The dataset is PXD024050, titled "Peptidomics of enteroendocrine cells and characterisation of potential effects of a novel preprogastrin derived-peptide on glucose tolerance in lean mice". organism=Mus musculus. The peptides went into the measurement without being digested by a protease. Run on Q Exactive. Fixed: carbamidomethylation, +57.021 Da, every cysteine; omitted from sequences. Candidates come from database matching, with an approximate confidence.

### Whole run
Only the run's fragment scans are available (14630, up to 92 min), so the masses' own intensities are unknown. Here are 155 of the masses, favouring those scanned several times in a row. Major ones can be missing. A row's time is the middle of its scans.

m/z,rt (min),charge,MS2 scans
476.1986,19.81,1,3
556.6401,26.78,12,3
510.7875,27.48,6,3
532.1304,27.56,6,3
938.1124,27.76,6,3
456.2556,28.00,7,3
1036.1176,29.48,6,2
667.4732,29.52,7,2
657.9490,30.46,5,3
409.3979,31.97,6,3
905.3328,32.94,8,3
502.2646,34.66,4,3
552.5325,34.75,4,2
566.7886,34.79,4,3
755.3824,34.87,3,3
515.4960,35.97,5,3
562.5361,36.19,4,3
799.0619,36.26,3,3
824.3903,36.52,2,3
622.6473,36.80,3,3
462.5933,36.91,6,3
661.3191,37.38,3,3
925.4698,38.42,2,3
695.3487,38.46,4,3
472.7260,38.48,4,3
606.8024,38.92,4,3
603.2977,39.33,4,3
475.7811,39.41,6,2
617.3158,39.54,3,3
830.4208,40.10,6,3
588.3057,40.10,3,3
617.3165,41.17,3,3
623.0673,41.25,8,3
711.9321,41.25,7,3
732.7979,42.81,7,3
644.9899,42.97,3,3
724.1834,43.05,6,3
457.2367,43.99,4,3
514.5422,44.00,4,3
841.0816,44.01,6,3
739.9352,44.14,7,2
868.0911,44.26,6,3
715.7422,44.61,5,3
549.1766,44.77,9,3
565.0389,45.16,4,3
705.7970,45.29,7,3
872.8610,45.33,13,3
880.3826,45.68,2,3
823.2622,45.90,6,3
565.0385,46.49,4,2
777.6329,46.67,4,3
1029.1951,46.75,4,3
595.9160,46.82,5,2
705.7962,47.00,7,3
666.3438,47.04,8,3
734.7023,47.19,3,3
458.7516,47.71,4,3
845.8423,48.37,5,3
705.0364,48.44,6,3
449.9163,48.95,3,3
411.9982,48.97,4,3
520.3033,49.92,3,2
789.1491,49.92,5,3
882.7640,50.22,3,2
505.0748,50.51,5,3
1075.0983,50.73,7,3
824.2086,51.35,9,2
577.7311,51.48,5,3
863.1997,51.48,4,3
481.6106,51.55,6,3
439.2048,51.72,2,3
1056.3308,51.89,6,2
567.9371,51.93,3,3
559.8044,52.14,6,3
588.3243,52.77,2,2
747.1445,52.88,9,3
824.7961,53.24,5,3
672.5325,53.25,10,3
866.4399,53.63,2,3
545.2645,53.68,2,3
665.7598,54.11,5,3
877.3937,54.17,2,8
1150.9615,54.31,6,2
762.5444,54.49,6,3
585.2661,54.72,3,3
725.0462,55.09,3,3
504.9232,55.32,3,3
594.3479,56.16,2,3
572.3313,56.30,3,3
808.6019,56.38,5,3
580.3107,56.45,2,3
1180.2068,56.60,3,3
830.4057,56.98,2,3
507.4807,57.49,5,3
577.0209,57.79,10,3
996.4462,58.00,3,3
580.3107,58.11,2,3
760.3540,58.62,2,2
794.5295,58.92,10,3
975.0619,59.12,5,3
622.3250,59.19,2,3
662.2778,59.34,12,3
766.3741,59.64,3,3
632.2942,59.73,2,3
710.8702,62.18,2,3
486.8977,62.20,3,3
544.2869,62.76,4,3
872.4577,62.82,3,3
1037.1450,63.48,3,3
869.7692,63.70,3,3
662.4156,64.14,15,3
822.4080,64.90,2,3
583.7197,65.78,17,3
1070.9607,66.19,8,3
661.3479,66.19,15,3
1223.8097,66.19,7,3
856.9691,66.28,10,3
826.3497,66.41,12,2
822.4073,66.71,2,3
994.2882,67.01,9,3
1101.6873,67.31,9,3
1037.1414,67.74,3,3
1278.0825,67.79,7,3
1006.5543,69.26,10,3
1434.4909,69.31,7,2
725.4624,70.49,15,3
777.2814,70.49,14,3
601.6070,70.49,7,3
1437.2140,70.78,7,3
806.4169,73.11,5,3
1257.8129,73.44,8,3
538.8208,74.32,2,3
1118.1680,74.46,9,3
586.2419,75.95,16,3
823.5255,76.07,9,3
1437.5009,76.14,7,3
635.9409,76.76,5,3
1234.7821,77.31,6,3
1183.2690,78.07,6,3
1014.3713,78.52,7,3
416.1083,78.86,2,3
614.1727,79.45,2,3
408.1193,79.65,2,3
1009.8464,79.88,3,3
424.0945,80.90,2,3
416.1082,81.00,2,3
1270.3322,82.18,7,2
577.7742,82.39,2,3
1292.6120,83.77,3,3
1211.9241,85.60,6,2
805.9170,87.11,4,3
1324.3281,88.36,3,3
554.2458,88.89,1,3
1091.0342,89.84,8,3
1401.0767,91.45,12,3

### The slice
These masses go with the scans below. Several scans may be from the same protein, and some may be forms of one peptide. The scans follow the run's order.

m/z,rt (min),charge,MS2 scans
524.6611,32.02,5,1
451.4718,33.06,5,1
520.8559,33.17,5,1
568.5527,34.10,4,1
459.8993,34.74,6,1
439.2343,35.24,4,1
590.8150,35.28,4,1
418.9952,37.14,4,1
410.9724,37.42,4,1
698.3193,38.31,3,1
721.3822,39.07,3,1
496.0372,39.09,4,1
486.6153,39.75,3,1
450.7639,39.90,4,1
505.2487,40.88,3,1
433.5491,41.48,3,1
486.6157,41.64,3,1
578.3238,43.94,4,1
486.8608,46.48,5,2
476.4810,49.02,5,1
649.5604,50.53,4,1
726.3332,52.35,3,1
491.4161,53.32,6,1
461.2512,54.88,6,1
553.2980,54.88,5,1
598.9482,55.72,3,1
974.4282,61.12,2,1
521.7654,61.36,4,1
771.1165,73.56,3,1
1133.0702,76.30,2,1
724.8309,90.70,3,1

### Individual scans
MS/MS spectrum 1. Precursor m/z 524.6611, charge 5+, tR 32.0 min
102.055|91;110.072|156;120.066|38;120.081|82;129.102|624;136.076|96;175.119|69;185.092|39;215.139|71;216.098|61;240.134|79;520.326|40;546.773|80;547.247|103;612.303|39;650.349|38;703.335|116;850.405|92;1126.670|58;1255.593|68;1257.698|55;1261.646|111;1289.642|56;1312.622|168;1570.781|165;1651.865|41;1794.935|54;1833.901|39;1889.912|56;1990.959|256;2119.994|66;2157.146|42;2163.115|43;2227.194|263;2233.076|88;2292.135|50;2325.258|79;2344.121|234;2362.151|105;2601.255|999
Candidate: EKELETGPKASHGYGGKFGVEQDR
Estimated probability: 99%
What each peak is: 1990.96 y19; 2344.12 y22-18; 1312.62 y12; 110.07 immonium H; 703.34 y6; 2362.15 y22; 547.25 y4; 136.08 immonium Y; 850.41 y7; 102.06 a1; 2233.08 y21; 120.08 immonium F; 546.77 y10^2+; 240.13 b2-18; 175.12 y1; 1255.59 y11; 2119.99 y20; 1289.64 b12-18; 1889.91 y18; 185.09 b3-18^2+

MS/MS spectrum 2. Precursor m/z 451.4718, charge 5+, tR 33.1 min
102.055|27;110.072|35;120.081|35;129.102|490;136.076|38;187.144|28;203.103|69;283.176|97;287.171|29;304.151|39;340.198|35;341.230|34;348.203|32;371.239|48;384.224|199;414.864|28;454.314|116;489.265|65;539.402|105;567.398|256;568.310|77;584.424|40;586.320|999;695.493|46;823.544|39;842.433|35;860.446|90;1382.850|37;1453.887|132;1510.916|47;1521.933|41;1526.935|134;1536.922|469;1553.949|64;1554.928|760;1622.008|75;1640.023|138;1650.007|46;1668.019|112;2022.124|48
Candidate: RLALLKGASKKSEATIPGKTPS
Estimated probability: 99%
What each peak is: 586.32 y6; 1554.93 b15; 1536.92 b15-18; 567.40 b5; 384.22 int(PGKT); 1640.02 a16; 1526.94 a15; 1453.89 b14; 454.31 b4; 1668.02 b16; 539.40 a5; 283.18 int(PGK); 568.31 y6-18; 203.10 y2; 489.27 y5; 1650.01 b16-18; 695.49 b6; 304.15 y3; 1382.85 b13; 341.23 b3; 287.17 int(ASK); 102.06 immonium E

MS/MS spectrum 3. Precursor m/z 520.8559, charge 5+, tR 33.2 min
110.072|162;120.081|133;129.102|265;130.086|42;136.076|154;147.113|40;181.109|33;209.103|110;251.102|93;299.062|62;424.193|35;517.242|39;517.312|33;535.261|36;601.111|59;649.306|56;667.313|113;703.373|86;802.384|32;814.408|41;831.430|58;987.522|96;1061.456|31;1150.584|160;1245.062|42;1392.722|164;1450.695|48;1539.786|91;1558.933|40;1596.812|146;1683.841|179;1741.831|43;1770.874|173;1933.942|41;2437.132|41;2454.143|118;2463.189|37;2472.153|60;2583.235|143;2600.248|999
Candidate: HASQKDYSSGFGGKYGVQADRVDK
Estimated probability: 99%
What each peak is: 2600.25 p; 129.10 y1-18; 1683.84 y16; 1770.87 y17; 1392.72 y13; 110.07 immonium H; 1150.58 y10; 136.08 immonium Y; 1596.81 y15; 120.08 immonium F; 2454.14 b23; 667.31 b6; 209.10 b2; 987.52 y9; 251.10 int(YS); 1539.79 y14; 703.37 y6; 831.43 y7; 649.31 b6-18; 130.09 y1-17; 1933.94 y18; 2437.13 b23-17; 814.41 y7-17; 147.11 y1; 2463.19 y23; 535.26 b5-17; 424.19 b4; 181.11 y3^2+; 517.31 y4; 1061.46 b10

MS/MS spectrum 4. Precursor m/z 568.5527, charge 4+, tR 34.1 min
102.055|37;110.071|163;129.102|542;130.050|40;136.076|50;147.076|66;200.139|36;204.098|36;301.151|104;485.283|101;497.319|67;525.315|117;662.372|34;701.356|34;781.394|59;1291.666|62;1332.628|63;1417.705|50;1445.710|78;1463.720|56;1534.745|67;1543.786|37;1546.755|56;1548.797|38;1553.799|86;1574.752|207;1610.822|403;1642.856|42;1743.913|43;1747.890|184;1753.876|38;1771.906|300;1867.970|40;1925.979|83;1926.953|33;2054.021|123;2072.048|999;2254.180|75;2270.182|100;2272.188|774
Candidate: AKPRNGLAGDTETFRKVEPGQ
Estimated probability: 90%
What each peak is: 2072.05 y19; 2054.02 y19-18; 301.15 y3; 1445.71 y13-18; 1534.75 y14; 147.08 y1; 1291.67 y11; 1463.72 y13; 130.05 y1-17; 102.06 immonium E; 204.10 y2; 200.14 b2

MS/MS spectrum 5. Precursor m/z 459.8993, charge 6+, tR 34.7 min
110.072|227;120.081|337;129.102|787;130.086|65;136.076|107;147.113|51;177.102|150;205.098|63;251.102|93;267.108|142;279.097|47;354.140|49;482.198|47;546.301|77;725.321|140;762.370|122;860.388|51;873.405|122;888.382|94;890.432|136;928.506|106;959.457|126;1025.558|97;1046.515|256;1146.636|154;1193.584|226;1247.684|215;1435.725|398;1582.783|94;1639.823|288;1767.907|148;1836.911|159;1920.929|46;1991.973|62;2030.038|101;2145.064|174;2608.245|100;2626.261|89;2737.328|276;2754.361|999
Candidate: HESQKDYVKGFGGKFGVQTDRQDK
Estimated probability: 99%
What each peak is: 2754.36 p; 129.10 y1-18; 1435.73 y13; 120.08 immonium F; 1639.82 y15; 1046.52 y9; 110.07 immonium H; 1193.58 y10; 2145.06 y19; 177.10 int(GF-28); 1767.91 y16; 267.11 b2; 725.32 b6; 890.43 y7; 762.37 y6; 873.41 y7-17; 136.08 immonium Y; 2030.04 y18; 2608.25 b23; 888.38 b7; 1582.78 y14; 251.10 int(DY-28); 546.30 y4; 130.09 y1-17; 205.10 int(GF); 147.11 y1; 860.39 a7; 354.14 b3; 279.10 int(DY); 482.20 b4

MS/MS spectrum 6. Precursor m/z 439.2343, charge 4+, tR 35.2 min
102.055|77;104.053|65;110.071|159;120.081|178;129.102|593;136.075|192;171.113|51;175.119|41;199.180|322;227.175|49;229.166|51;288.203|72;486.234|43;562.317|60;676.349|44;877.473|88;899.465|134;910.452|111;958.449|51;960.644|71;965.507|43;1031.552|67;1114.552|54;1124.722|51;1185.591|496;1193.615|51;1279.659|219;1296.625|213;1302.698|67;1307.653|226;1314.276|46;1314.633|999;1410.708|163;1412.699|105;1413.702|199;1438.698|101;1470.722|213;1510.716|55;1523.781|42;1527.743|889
Candidate: IIGGVEARPHSRPYMA
Estimated probability: 90%
What each peak is: 1314.63 y11; 1527.74 y14; 1185.59 y10; 199.18 a2; 1470.72 y13; 1296.63 y11-18; 1413.70 y12; 136.08 immonium Y; 110.07 immonium H; 102.06 immonium E; 104.05 immonium M; 1510.72 y14-17; 1114.55 y9; 171.11 int(IG); 958.45 y8; 227.18 b2

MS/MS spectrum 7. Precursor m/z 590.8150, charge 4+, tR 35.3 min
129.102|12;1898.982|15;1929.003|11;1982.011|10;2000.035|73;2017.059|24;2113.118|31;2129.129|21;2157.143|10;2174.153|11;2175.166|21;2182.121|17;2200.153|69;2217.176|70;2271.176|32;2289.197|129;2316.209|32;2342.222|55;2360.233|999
Candidate: [+42.0106]-TSLTQRSSGLVQRRTEASRNA
Estimated probability: 60%
What each peak is: 2360.23 p; 2000.04 y18-17; 2217.18 y20; 2200.15 y20-17; 2271.18 b20; 2113.12 y19-17; 2017.06 y18; 1898.98 y17-17; 2157.14 b19

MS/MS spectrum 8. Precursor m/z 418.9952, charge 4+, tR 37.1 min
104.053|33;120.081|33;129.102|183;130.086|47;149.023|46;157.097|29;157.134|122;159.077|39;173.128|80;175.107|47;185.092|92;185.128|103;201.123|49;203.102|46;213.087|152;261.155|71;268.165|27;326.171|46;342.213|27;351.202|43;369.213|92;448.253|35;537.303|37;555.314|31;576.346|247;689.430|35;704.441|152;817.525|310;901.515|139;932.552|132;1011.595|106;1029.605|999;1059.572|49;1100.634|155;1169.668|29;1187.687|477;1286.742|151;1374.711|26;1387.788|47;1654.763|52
Candidate: LATTVSAPDLKSVRSK
Estimated probability: 99%
What each peak is: 1029.61 y9; 817.53 y7; 576.35 y5; 129.10 y1-18; 1100.63 y10; 704.44 y6; 213.09 int(PD); 1286.74 y12; 932.55 y8; 157.13 a2; 1011.60 y9-18; 185.13 b2; 369.21 b4-18; 185.09 int(PD-28); 173.13 int(TV-28); 201.12 int(TV); 130.09 y1-17; 175.11 int(TT-28); 1387.79 y13; 326.17 int(PDL); 203.10 int(TT); 159.08 int(SA); 555.31 b6-18; 1169.67 y11-18; 268.17 b3-18

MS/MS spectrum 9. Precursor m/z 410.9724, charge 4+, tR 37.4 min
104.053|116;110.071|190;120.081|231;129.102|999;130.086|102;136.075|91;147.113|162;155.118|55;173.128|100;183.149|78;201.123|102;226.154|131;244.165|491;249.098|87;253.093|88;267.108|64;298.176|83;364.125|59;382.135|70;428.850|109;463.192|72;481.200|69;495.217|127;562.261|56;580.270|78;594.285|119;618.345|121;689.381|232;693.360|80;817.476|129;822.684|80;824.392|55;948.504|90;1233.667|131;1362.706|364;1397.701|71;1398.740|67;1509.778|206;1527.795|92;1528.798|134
Candidate: IEHDVVMKASSSLPK
Estimated probability: 99%
What each peak is: 129.10 y1-18; 244.17 y2; 689.38 y7; 1509.78 y14-18; 110.07 immonium H; 147.11 y1; 1528.80 y14 13C; 226.15 y2-18; 817.48 y8; 495.22 b4; 618.35 y6; 594.29 b5; 104.05 immonium M; 201.12 int(SL); 130.09 y1-17; 173.13 int(SL-28); 1527.80 y14; 948.50 y9; 253.09 int(HD); 249.10 int(EH-18); 298.18 int(SLP); 693.36 b6; 1397.70 b13; 382.14 int(EHD); 481.20 int(EHDV); 1398.74 y13; 267.11 int(EH); 364.13 int(EHD-18); 824.39 b7

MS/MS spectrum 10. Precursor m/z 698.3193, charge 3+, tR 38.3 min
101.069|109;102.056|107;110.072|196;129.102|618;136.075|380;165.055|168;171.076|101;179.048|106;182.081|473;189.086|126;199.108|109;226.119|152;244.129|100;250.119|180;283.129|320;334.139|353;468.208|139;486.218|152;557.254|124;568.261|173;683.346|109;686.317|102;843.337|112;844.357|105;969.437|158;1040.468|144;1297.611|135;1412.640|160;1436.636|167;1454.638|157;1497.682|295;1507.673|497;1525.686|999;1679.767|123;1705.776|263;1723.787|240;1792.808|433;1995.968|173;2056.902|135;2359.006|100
Candidate: [+42.0106]-ADKEAGGGDAGPRETAPTSTY
Estimated probability: 90%
What each peak is: 1525.69 b16; 1507.67 b16-18; 182.08 y1; 1792.81 b19-18; 136.08 immonium Y; 283.13 y2; 1497.68 a16; 1705.78 b18-18; 1723.79 b18; 568.26 y5; 1436.64 b15-18; 1454.64 b15; 486.22 b4; 226.12 int(AGP); 468.21 b4-18; 189.09 int(TS); 557.25 b5; 199.11 int(PT); 102.06 immonium E; 171.08 int(TS-18); 244.13 int(DK)

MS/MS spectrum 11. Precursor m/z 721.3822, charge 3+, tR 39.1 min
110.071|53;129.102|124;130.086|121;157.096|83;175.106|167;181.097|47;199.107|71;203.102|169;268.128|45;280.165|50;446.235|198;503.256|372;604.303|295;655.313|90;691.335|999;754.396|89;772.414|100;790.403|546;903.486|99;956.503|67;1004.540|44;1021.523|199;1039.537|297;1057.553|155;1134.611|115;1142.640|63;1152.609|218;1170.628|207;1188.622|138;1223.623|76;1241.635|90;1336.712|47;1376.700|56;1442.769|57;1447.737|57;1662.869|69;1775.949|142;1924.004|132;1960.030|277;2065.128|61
Candidate: TTPTVSKATSPSTLVSTGPSSR
Estimated probability: 99%
What each peak is: 691.34 y7; 790.40 y8; 503.26 y5; 604.30 y6; 1960.03 y20; 446.24 y4; 203.10 b2; 175.11 a2; 1188.62 y12; 903.49 y9; 1241.64 b13-18; 199.11 int(TP); 1662.87 y17; 956.50 b10-18; 1447.74 y15; 1376.70 y14; 181.10 int(TP-18); 1004.54 y10

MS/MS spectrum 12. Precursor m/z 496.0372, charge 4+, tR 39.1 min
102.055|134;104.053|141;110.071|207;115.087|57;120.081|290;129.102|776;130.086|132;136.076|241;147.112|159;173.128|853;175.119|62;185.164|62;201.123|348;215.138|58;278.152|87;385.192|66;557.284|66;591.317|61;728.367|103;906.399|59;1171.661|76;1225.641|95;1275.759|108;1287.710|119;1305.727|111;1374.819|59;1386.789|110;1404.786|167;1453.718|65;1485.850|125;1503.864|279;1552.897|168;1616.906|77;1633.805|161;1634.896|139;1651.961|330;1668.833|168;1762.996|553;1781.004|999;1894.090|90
Candidate: SLEVGIRKKIEHDVVMK
Estimated probability: 99%
What each peak is: 1781.00 y15; 173.13 a2; 129.10 y1-18; 1763.00 y15-18; 201.12 b2; 1651.96 y14; 110.07 immonium H; 1552.90 y13; 147.11 y1; 104.05 immonium M; 102.06 immonium E; 130.09 y1-17; 728.37 y6; 1894.09 y16; 278.15 y2; 591.32 y5

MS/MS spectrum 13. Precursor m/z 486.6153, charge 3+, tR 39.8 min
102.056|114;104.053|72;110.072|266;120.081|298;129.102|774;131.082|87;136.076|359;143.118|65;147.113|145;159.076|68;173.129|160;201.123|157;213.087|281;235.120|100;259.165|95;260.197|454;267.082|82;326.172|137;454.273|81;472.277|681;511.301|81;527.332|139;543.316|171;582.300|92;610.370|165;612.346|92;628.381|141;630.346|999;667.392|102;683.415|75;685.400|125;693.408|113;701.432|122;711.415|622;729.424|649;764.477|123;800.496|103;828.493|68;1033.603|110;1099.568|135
Candidate: VSRLATTVSAPDLK
Estimated probability: 99%
What each peak is: 630.35 y6; 129.10 y1-18; 472.28 y4; 729.42 b7; 711.42 b7-18; 260.20 y2; 213.09 int(PD); 543.32 y5; 610.37 b6-18; 173.13 int(TV-28); 201.12 int(TV); 147.11 y1; 628.38 b6; 527.33 b5; 326.17 int(PDL); 701.43 a7; 800.50 a8; 131.08 int(SA-28); 828.49 b8; 159.08 int(SA)

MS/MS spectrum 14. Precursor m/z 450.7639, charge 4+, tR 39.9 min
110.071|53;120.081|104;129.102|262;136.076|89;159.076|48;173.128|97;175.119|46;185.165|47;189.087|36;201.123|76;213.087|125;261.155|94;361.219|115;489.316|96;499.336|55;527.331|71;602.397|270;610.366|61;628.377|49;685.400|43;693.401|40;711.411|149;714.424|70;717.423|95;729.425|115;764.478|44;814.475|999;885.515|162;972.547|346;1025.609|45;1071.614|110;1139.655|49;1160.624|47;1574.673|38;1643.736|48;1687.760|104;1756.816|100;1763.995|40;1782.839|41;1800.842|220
Against scan 13, the neutral mass is about 342.20 Da heavier. Recurring here: that scan's b5, b6 and b7. Moved by the same mass: that scan's y1 to 489.32 (y4 here), y2 to 602.40 (y5 here), y4 to 814.48 (y7 here), y5 to 885.52 (y8 here), y6 to 972.55 (y9 here).
Candidate: VSRLATTVSAPDLKSVR
Estimated probability: 99%
What each peak is: 814.48 y7; 972.55 y9; 602.40 y5; 885.52 y8; 711.41 b7-18; 213.09 int(PD); 361.22 y3; 729.43 b7; 1071.61 y10; 173.13 int(TV-28); 489.32 y4; 717.42 y6; 201.12 int(TV); 527.33 b5; 610.37 b6-18; 499.34 a5; 628.38 b6; 159.08 int(SA); 175.12 y1

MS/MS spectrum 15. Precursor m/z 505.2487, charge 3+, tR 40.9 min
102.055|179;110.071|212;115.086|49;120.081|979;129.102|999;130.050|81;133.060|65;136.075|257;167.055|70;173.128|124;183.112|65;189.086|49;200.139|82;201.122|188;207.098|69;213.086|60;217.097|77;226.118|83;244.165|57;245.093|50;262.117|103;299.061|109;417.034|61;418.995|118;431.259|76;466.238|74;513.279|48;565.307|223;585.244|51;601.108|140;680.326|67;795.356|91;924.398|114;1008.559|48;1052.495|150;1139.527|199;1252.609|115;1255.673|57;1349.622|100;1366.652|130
Candidate: FNLSKEDDVRQY
Estimated probability: 99%
What each peak is: 120.08 immonium F; 136.08 immonium Y; 565.31 y4; 1139.53 y9; 201.12 int(LS); 102.06 immonium E; 1052.50 y8; 1366.65 y11; 173.13 int(LS-28); 1252.61 y10; 924.40 y7; 262.12 b2; 1349.62 y11-17; 795.36 y6; 466.24 y3; 680.33 y5; 183.11 int(LS-18); 245.09 b2-17

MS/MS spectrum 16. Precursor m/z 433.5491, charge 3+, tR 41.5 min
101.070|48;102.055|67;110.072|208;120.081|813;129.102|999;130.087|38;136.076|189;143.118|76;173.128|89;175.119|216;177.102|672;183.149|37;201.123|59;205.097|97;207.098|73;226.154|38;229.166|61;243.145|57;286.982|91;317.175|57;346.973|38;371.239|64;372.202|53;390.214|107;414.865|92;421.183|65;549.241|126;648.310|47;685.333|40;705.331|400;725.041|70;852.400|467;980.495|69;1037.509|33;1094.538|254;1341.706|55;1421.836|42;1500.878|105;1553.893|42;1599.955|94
Candidate: GFGGKFGVQMDR
Estimated probability: 99%
What each peak is: 120.08 immonium F; 177.10 a2; 852.40 y7; 705.33 y6; 1094.54 y10; 175.12 y1; 549.24 y4; 390.21 int(FGGK); 205.10 b2; 980.50 y8; 421.18 y3; 243.15 int(GGK); 101.07 immonium Q; 648.31 y5; 1037.51 y9

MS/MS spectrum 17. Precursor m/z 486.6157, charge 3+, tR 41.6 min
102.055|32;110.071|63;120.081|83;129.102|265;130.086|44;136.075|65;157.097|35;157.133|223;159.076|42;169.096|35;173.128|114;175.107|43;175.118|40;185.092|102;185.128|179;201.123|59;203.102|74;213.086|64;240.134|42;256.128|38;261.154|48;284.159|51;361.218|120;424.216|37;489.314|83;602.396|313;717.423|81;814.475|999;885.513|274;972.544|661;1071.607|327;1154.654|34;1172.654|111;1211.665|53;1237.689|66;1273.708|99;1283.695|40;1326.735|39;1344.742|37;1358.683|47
Relative to scan 8, the neutral mass is about 215.13 Da lighter. Shared peaks include that scan's b2. Shifted by that mass: scan 8's y5 to 361.22 (y3 here), y6 to 489.31 (y4 here), y7 to 602.40 (y5 here), y8 to 717.42 (y6 here), y9 to 814.48 (y7 here).
Candidate: LATTVSAPDLKSVR
Estimated probability: 99%
What each peak is: 814.48 y7; 972.54 y9; 1071.61 y10; 602.40 y5; 885.51 y8; 157.13 a2; 185.13 b2; 361.22 y3; 173.13 int(TV-28); 1172.65 y11; 185.09 int(PD-28); 1273.71 y12; 489.31 y4; 717.42 y6; 203.10 int(TT); 213.09 int(PD); 201.12 int(TV); 175.11 int(TT-28); 159.08 int(SA); 175.12 y1; 1326.74 y13-18; 256.13 int(SAP); 1344.74 y13; 169.10 int(AP); 1154.65 y11-18

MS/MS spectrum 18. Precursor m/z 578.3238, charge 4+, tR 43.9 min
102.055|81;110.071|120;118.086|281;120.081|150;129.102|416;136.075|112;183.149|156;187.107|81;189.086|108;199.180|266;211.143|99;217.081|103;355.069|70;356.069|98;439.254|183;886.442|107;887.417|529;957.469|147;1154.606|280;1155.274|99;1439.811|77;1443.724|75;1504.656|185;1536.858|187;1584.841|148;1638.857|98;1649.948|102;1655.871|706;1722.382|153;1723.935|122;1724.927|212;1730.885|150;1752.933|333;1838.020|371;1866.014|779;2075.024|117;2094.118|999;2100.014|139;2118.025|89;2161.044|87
Candidate: SEQTRVNAAKNKTGVAPIIDVV
Estimated probability: 90%
What each peak is: 2094.12 b20; 1866.01 b18; 1655.87 b16; 1838.02 a18; 1752.93 b17; 118.09 y1; 1724.93 a17; 439.25 int(PIID); 183.15 int(PI-28); 1584.84 b15; 957.47 b9; 189.09 a2; 886.44 b8; 217.08 b2; 211.14 int(PI); 1638.86 b16-17; 102.06 immonium E

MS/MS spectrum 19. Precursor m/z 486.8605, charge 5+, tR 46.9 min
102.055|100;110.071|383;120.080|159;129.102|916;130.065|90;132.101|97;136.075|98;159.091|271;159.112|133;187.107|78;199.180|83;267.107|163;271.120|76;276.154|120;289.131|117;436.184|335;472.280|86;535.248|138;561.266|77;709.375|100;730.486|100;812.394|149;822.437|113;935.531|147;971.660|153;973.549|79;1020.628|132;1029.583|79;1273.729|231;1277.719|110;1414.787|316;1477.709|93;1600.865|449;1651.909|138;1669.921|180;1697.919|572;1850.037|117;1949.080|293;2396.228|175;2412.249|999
Candidate: HEWKKLILTQHWPPTVCKE
Estimated probability: 99%
What each peak is: 1697.92 b13; 1600.87 b12; 110.07 immonium H; 436.18 y3; 1414.79 b11; 159.09 immonium W; 1669.92 a13; 267.11 b2; 812.39 y7-18; 535.25 y4; 276.15 y2; 289.13 int(CK); 1277.72 b10; 102.06 immonium E; 709.38 b5; 1477.71 y12-18

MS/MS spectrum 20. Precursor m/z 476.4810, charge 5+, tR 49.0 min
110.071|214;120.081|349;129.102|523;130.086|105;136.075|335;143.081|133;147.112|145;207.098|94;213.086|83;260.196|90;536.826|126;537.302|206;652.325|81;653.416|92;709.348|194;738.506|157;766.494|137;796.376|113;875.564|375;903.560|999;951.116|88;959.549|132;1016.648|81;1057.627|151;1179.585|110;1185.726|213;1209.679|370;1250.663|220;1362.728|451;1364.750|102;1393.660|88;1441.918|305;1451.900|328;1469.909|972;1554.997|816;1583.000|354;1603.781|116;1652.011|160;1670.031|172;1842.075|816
Candidate: RRLVQIHIPRLSISGDYNLK
Estimated probability: 99%
What each peak is: 903.56 b7; 1469.91 b12; 1555.00 a13; 1842.08 b16; 129.10 y1-18; 1362.73 y12; 875.56 a7; 1583.00 b13; 136.08 immonium Y; 1451.90 b12-18; 1441.92 a12; 110.07 immonium H; 537.30 y4; 709.35 y6; 1670.03 b14; 1652.01 b14-18; 738.51 a6; 147.11 y1; 766.49 b6; 796.38 y7; 130.09 y1-17; 653.42 b5; 260.20 y2; 652.33 y5; 1016.65 b8

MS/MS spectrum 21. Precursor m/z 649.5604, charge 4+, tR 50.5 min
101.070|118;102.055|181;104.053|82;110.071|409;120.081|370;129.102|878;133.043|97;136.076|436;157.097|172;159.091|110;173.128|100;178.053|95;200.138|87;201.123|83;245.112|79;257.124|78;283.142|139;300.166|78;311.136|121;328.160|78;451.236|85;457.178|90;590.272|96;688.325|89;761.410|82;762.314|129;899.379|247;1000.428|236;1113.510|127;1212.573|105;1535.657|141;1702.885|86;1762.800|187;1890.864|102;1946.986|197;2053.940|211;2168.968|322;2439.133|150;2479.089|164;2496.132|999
Candidate: VGGNVDYKNICYVITHGDAKDQE
Estimated probability: 99%
What each peak is: 2496.13 y22; 129.10 a2; 136.08 immonium Y; 110.07 immonium H; 2168.97 y18; 899.38 y8; 1000.43 y9; 2053.94 y17; 1762.80 y15; 102.06 immonium E; 157.10 b2; 2479.09 y22-17; 2439.13 y21; 1535.66 y13; 762.31 y7; 1113.51 y10; 311.14 b4-17; 101.07 immonium Q; 1212.57 y11; 1890.86 y16; 133.04 immonium C(cam); 590.27 y5; 688.33 y12^2+; 200.14 int(AK); 328.16 b4; 300.17 a4

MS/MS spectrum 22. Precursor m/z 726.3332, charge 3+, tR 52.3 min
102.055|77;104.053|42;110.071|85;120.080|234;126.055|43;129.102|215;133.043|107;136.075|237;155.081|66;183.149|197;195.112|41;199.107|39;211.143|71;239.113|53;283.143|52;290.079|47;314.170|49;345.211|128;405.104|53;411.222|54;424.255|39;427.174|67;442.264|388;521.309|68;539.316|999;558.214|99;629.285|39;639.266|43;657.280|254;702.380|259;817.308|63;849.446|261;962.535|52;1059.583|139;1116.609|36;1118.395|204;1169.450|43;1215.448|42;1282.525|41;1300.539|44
Candidate: THGMMVCEDGPIFYPPPTK
Estimated probability: 99%
What each peak is: 539.32 y5; 442.26 y4; 849.45 y7; 702.38 y6; 657.28 b6; 136.08 immonium Y; 120.08 immonium F; 129.10 y1-18; 1118.40 b10; 183.15 int(PI-28); 1059.58 y9; 345.21 y3; 133.04 immonium C(cam); 558.21 b5; 110.07 immonium H; 102.06 immonium E; 211.14 int(PI); 521.31 y5-18; 427.17 b4; 155.08 int(GP); 817.31 b7; 239.11 b2; 405.10 int(CED); 962.54 y8; 290.08 int(CE); 639.27 b6-18; 104.05 immonium M; 1215.45 b11; 195.11 int(PP); 629.29 a6; 424.26 y4-18; 199.11 int(PT); 1116.61 y10

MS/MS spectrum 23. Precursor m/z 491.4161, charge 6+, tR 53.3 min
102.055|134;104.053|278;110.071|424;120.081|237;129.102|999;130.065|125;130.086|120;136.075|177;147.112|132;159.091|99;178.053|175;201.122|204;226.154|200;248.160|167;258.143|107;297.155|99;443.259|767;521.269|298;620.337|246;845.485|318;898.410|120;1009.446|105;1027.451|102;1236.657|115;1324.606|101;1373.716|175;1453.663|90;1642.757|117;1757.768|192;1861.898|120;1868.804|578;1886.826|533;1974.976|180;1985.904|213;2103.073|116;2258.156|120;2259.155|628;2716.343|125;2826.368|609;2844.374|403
Candidate: VEDFNRHLDTLTEHYDIPKVSWTK
Estimated probability: 90%
What each peak is: 129.10 y1-18; 2826.37 y23-18; 110.07 immonium H; 2844.37 y23; 845.49 y7; 521.27 y4; 620.34 y5; 120.08 immonium F; 1985.90 b16; 201.12 a2; 226.15 int(PK); 136.08 immonium Y; 1373.72 y11; 248.16 y2; 102.06 immonium E; 147.11 y1; 130.09 y1-17; 898.41 b7; 1236.66 y10; 159.09 immonium W

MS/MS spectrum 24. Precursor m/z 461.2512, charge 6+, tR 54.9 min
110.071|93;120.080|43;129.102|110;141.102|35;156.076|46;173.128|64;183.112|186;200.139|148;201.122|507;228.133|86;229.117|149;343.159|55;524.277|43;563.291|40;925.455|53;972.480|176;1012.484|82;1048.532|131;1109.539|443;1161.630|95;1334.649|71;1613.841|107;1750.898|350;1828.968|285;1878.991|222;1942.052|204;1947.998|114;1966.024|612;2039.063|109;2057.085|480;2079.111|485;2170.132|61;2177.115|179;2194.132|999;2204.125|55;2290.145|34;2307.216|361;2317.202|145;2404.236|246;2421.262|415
Candidate: LDLNLDLSKFRLPQPSSGRESPRH
Estimated probability: 99%
What each peak is: 2194.13 y19; 1966.02 y17; 201.12 a2; 2079.11 y18; 1109.54 y10; 2421.26 y21; 2307.22 y20; 1750.90 y15; 2404.24 y21-17; 1878.99 y16; 2177.12 y19-17; 229.12 b2; 200.14 int(LN-28); 1948.00 y17-18; 110.07 immonium H; 228.13 int(LN); 1012.48 y9; 1334.65 y12; 343.16 int(DLN); 925.46 y8; 156.08 y1; 120.08 immonium F

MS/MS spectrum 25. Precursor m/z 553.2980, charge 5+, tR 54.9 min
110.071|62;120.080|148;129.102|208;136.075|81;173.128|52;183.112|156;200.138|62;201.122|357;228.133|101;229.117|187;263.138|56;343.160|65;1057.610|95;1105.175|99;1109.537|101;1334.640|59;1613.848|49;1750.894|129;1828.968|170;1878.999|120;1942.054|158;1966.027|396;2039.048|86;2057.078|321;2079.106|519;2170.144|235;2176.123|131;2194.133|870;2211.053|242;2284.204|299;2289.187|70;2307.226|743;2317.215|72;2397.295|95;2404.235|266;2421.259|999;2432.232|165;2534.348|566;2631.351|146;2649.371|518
The same neutral mass as scan 24, at another charge and at about the same time. Shared peaks include scan 24's y12, y15, y16, y17, y18, y19, y20 and y21.
Candidate: LDLNLDLSKFRLPQPSSGRESPRH
Estimated probability: 90%
What each peak is: 2421.26 y21; 2194.13 y19; 2307.23 y20; 2534.35 y22; 2079.11 y18; 2649.37 y23; 1966.03 y17; 201.12 a2; 2404.24 y21-17; 229.12 b2; 120.08 immonium F; 2631.35 y23-18; 2176.12 y19-18; 1750.89 y15; 1879.00 y16; 228.13 int(LN); 1109.54 y10; 2289.19 y20-18; 343.16 int(DLN); 200.14 int(LN-28); 110.07 immonium H; 1334.64 y12

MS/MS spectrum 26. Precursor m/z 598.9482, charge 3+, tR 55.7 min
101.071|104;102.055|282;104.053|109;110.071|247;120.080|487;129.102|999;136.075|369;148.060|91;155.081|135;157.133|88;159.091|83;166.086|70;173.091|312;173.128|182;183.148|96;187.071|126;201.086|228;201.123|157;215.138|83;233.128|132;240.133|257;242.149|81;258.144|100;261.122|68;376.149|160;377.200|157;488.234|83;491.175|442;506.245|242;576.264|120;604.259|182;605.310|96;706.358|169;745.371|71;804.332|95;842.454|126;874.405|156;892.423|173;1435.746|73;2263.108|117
Candidate: AEPYDDIVGETVEKTE
Estimated probability: 99%
What each peak is: 491.18 int(PYDD); 136.08 immonium Y; 173.09 a2; 102.06 immonium E; 506.25 y4; 201.09 b2; 604.26 int(PYDDI); 892.42 y8; 706.36 y6; 376.15 int(PYD); 377.20 y3; 874.41 y8-18; 605.31 y5; 804.33 b7; 148.06 y1; 488.23 y4-18

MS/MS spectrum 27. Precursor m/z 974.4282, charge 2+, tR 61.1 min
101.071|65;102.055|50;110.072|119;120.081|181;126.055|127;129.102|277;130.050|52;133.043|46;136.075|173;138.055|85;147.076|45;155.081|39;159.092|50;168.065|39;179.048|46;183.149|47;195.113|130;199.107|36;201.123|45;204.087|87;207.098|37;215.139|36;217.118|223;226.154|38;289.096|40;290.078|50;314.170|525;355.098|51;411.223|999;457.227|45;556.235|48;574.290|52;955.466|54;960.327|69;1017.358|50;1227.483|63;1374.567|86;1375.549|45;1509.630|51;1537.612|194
Candidate: HGMMVCEDGPIFYPPPT
Estimated probability: 99%
What each peak is: 411.22 y4; 314.17 y3; 217.12 y2; 1537.61 b13; 120.08 immonium F; 136.08 immonium Y; 195.11 int(PP); 110.07 immonium H; 1374.57 b12; 960.33 b8; 1227.48 b11; 574.29 y5; 1509.63 a13; 102.06 y1-18; 290.08 int(CE); 1017.36 b9; 556.24 b5; 133.04 immonium C(cam); 155.08 int(GP); 199.11 y2-18

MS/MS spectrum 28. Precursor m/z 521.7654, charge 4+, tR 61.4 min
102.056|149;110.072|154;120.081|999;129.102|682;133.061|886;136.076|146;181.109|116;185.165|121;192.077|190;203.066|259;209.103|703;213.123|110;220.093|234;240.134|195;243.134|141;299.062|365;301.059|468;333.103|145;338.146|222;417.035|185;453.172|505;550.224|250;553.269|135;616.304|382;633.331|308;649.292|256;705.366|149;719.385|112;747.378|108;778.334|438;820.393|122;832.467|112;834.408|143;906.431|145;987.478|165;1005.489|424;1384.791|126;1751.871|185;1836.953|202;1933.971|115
Candidate: AHEDPVEKVIEGFSRGLSN
Estimated probability: 99%
What each peak is: 120.08 immonium F; 133.06 y1; 209.10 b2; 453.17 b4; 778.33 b7; 616.30 y6-17; 633.33 y6; 203.07 y2-17; 649.29 b6; 550.22 b5; 220.09 y2; 338.15 b3; 1751.87 b16; 110.07 immonium H; 102.06 immonium E; 906.43 b8; 243.13 int(IE); 820.39 y8-17; 181.11 a2; 1933.97 b18-18

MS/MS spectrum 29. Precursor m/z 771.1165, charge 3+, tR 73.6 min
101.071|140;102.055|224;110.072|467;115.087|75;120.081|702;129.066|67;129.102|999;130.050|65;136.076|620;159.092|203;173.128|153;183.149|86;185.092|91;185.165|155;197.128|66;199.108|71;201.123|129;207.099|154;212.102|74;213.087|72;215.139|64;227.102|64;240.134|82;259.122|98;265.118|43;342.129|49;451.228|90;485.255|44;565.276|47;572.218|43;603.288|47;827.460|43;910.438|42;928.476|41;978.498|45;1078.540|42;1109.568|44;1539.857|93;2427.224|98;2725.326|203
Candidate: no reliable match

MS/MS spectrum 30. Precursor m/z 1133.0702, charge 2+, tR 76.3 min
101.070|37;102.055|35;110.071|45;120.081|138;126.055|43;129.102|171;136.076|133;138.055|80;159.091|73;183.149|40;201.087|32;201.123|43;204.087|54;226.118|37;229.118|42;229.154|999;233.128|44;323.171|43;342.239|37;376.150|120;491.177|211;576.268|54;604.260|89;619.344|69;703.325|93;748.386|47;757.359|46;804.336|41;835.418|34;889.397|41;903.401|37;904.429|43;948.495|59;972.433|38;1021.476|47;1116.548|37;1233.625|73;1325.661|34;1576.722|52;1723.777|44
Candidate: AEPYDDIVGETVEKTEFIPL
Estimated probability: 90%
What each peak is: 229.15 y2; 491.18 int(PYDD); 120.08 immonium F; 136.08 immonium Y; 376.15 int(PYD); 703.33 int(PYDDIV); 604.26 int(PYDDI); 201.12 int(TV); 229.12 int(DI); 804.34 b7; 342.24 y3; 903.40 b8; 102.06 immonium E; 201.09 b2

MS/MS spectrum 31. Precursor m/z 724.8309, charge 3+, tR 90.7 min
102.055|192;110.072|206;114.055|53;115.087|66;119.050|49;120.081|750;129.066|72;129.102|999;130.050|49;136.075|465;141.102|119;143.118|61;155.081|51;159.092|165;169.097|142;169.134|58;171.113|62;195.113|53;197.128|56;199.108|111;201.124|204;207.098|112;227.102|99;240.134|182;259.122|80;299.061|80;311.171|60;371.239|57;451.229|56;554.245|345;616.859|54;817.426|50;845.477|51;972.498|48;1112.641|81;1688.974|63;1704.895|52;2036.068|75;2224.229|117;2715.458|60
Candidate: not identified

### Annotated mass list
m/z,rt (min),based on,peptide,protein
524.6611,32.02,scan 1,EKELETGPKASHGYGGKFGVEQDR,Cttn
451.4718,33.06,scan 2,RLALLKGASKKSEATIPGKTPS,D8Ertd738e
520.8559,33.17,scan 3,HASQKDYSSGFGGKYGVQADRVDK,Cttn
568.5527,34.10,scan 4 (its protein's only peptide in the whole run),AKPRNGLAGDTETFRKVEPGQ,Cspg4 (rests on one peptide)
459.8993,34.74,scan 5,HESQKDYVKGFGGKFGVQTDRQDK,Cttn
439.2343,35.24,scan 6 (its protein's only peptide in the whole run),IIGGVEARPHSRPYMA,Mcpt1 (rests on one peptide)
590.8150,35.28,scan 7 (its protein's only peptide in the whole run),[+42.0106]-TSLTQRSSGLVQRRTEASRNA (uncertain),"Golph3, if the peptide is right (rests on one peptide)"
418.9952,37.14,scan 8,LATTVSAPDLKSVRSK,Map4
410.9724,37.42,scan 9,IEHDVVMKASSSLPK,D8Ertd738e
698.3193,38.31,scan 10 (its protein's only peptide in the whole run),[+42.0106]-ADKEAGGGDAGPRETAPTSTY,Hspa12a (rests on one peptide)
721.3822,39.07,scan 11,TTPTVSKATSPSTLVSTGPSSR,Map4
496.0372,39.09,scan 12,SLEVGIRKKIEHDVVMK,D8Ertd738e
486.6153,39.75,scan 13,VSRLATTVSAPDLK,Map4
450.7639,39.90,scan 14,VSRLATTVSAPDLKSVR,Map4
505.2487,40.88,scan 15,FNLSKEDDVRQY,Rps6
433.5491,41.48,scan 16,GFGGKFGVQMDR,Cttn
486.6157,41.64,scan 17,LATTVSAPDLKSVR,Map4
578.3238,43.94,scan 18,SEQTRVNAAKNKTGVAPIIDVV,Rpl27a
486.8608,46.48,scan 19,HEWKKLILTQHWPPTVCKE,Rnaset2b
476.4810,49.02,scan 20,RRLVQIHIPRLSISGDYNLK,Serpina1b
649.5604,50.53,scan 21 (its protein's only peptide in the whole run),VGGNVDYKNICYVITHGDAKDQE,Myl11 (rests on one peptide)
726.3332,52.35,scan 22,THGMMVCEDGPIFYPPPTK,Rnaset2b
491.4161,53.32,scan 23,VEDFNRHLDTLTEHYDIPKVSWTK,Fam32a
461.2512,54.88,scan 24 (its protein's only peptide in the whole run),LDLNLDLSKFRLPQPSSGRESPRH,Ndufv3 (rests on one peptide)
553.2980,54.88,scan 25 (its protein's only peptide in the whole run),LDLNLDLSKFRLPQPSSGRESPRH,Ndufv3 (rests on one peptide)
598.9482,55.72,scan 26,AEPYDDIVGETVEKTE,Map4
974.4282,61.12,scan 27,HGMMVCEDGPIFYPPPT,Rnaset2b
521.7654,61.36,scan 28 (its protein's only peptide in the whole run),AHEDPVEKVIEGFSRGLSN,Sbsn (rests on one peptide)
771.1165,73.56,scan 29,unknown,-
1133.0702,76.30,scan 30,AEPYDDIVGETVEKTEFIPL,Map4
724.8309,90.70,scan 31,unknown,-

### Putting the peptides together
- Scans 1, 3, 5 and 16: 4 peptides of Src substrate cortactin (Cttn, Q60598). These scans cover residues 71-94, 120-131, 148-171 and 222-245 of its 546 residues.
- Scans 2, 9 and 12: 3 peptides of Leydig cell tumor 10 kDa protein homolog (D8Ertd738e, Q8R1F0). These scans cover residues 49-94 of its 94 residues.
- Scans 8, 11, 13, 14, 17, 26 and 30: 7 peptides of Microtubule-associated protein 4 (Map4, P27546). These scans cover residues 31-50, 776-797 and 893-911 of its 1125 residues.
- Scans 19, 22 and 27: 3 peptides of Ribonuclease T2-B (Rnaset2b, C0HKG6). These scans cover residues 37-55 and 238-256 of its 259 residues.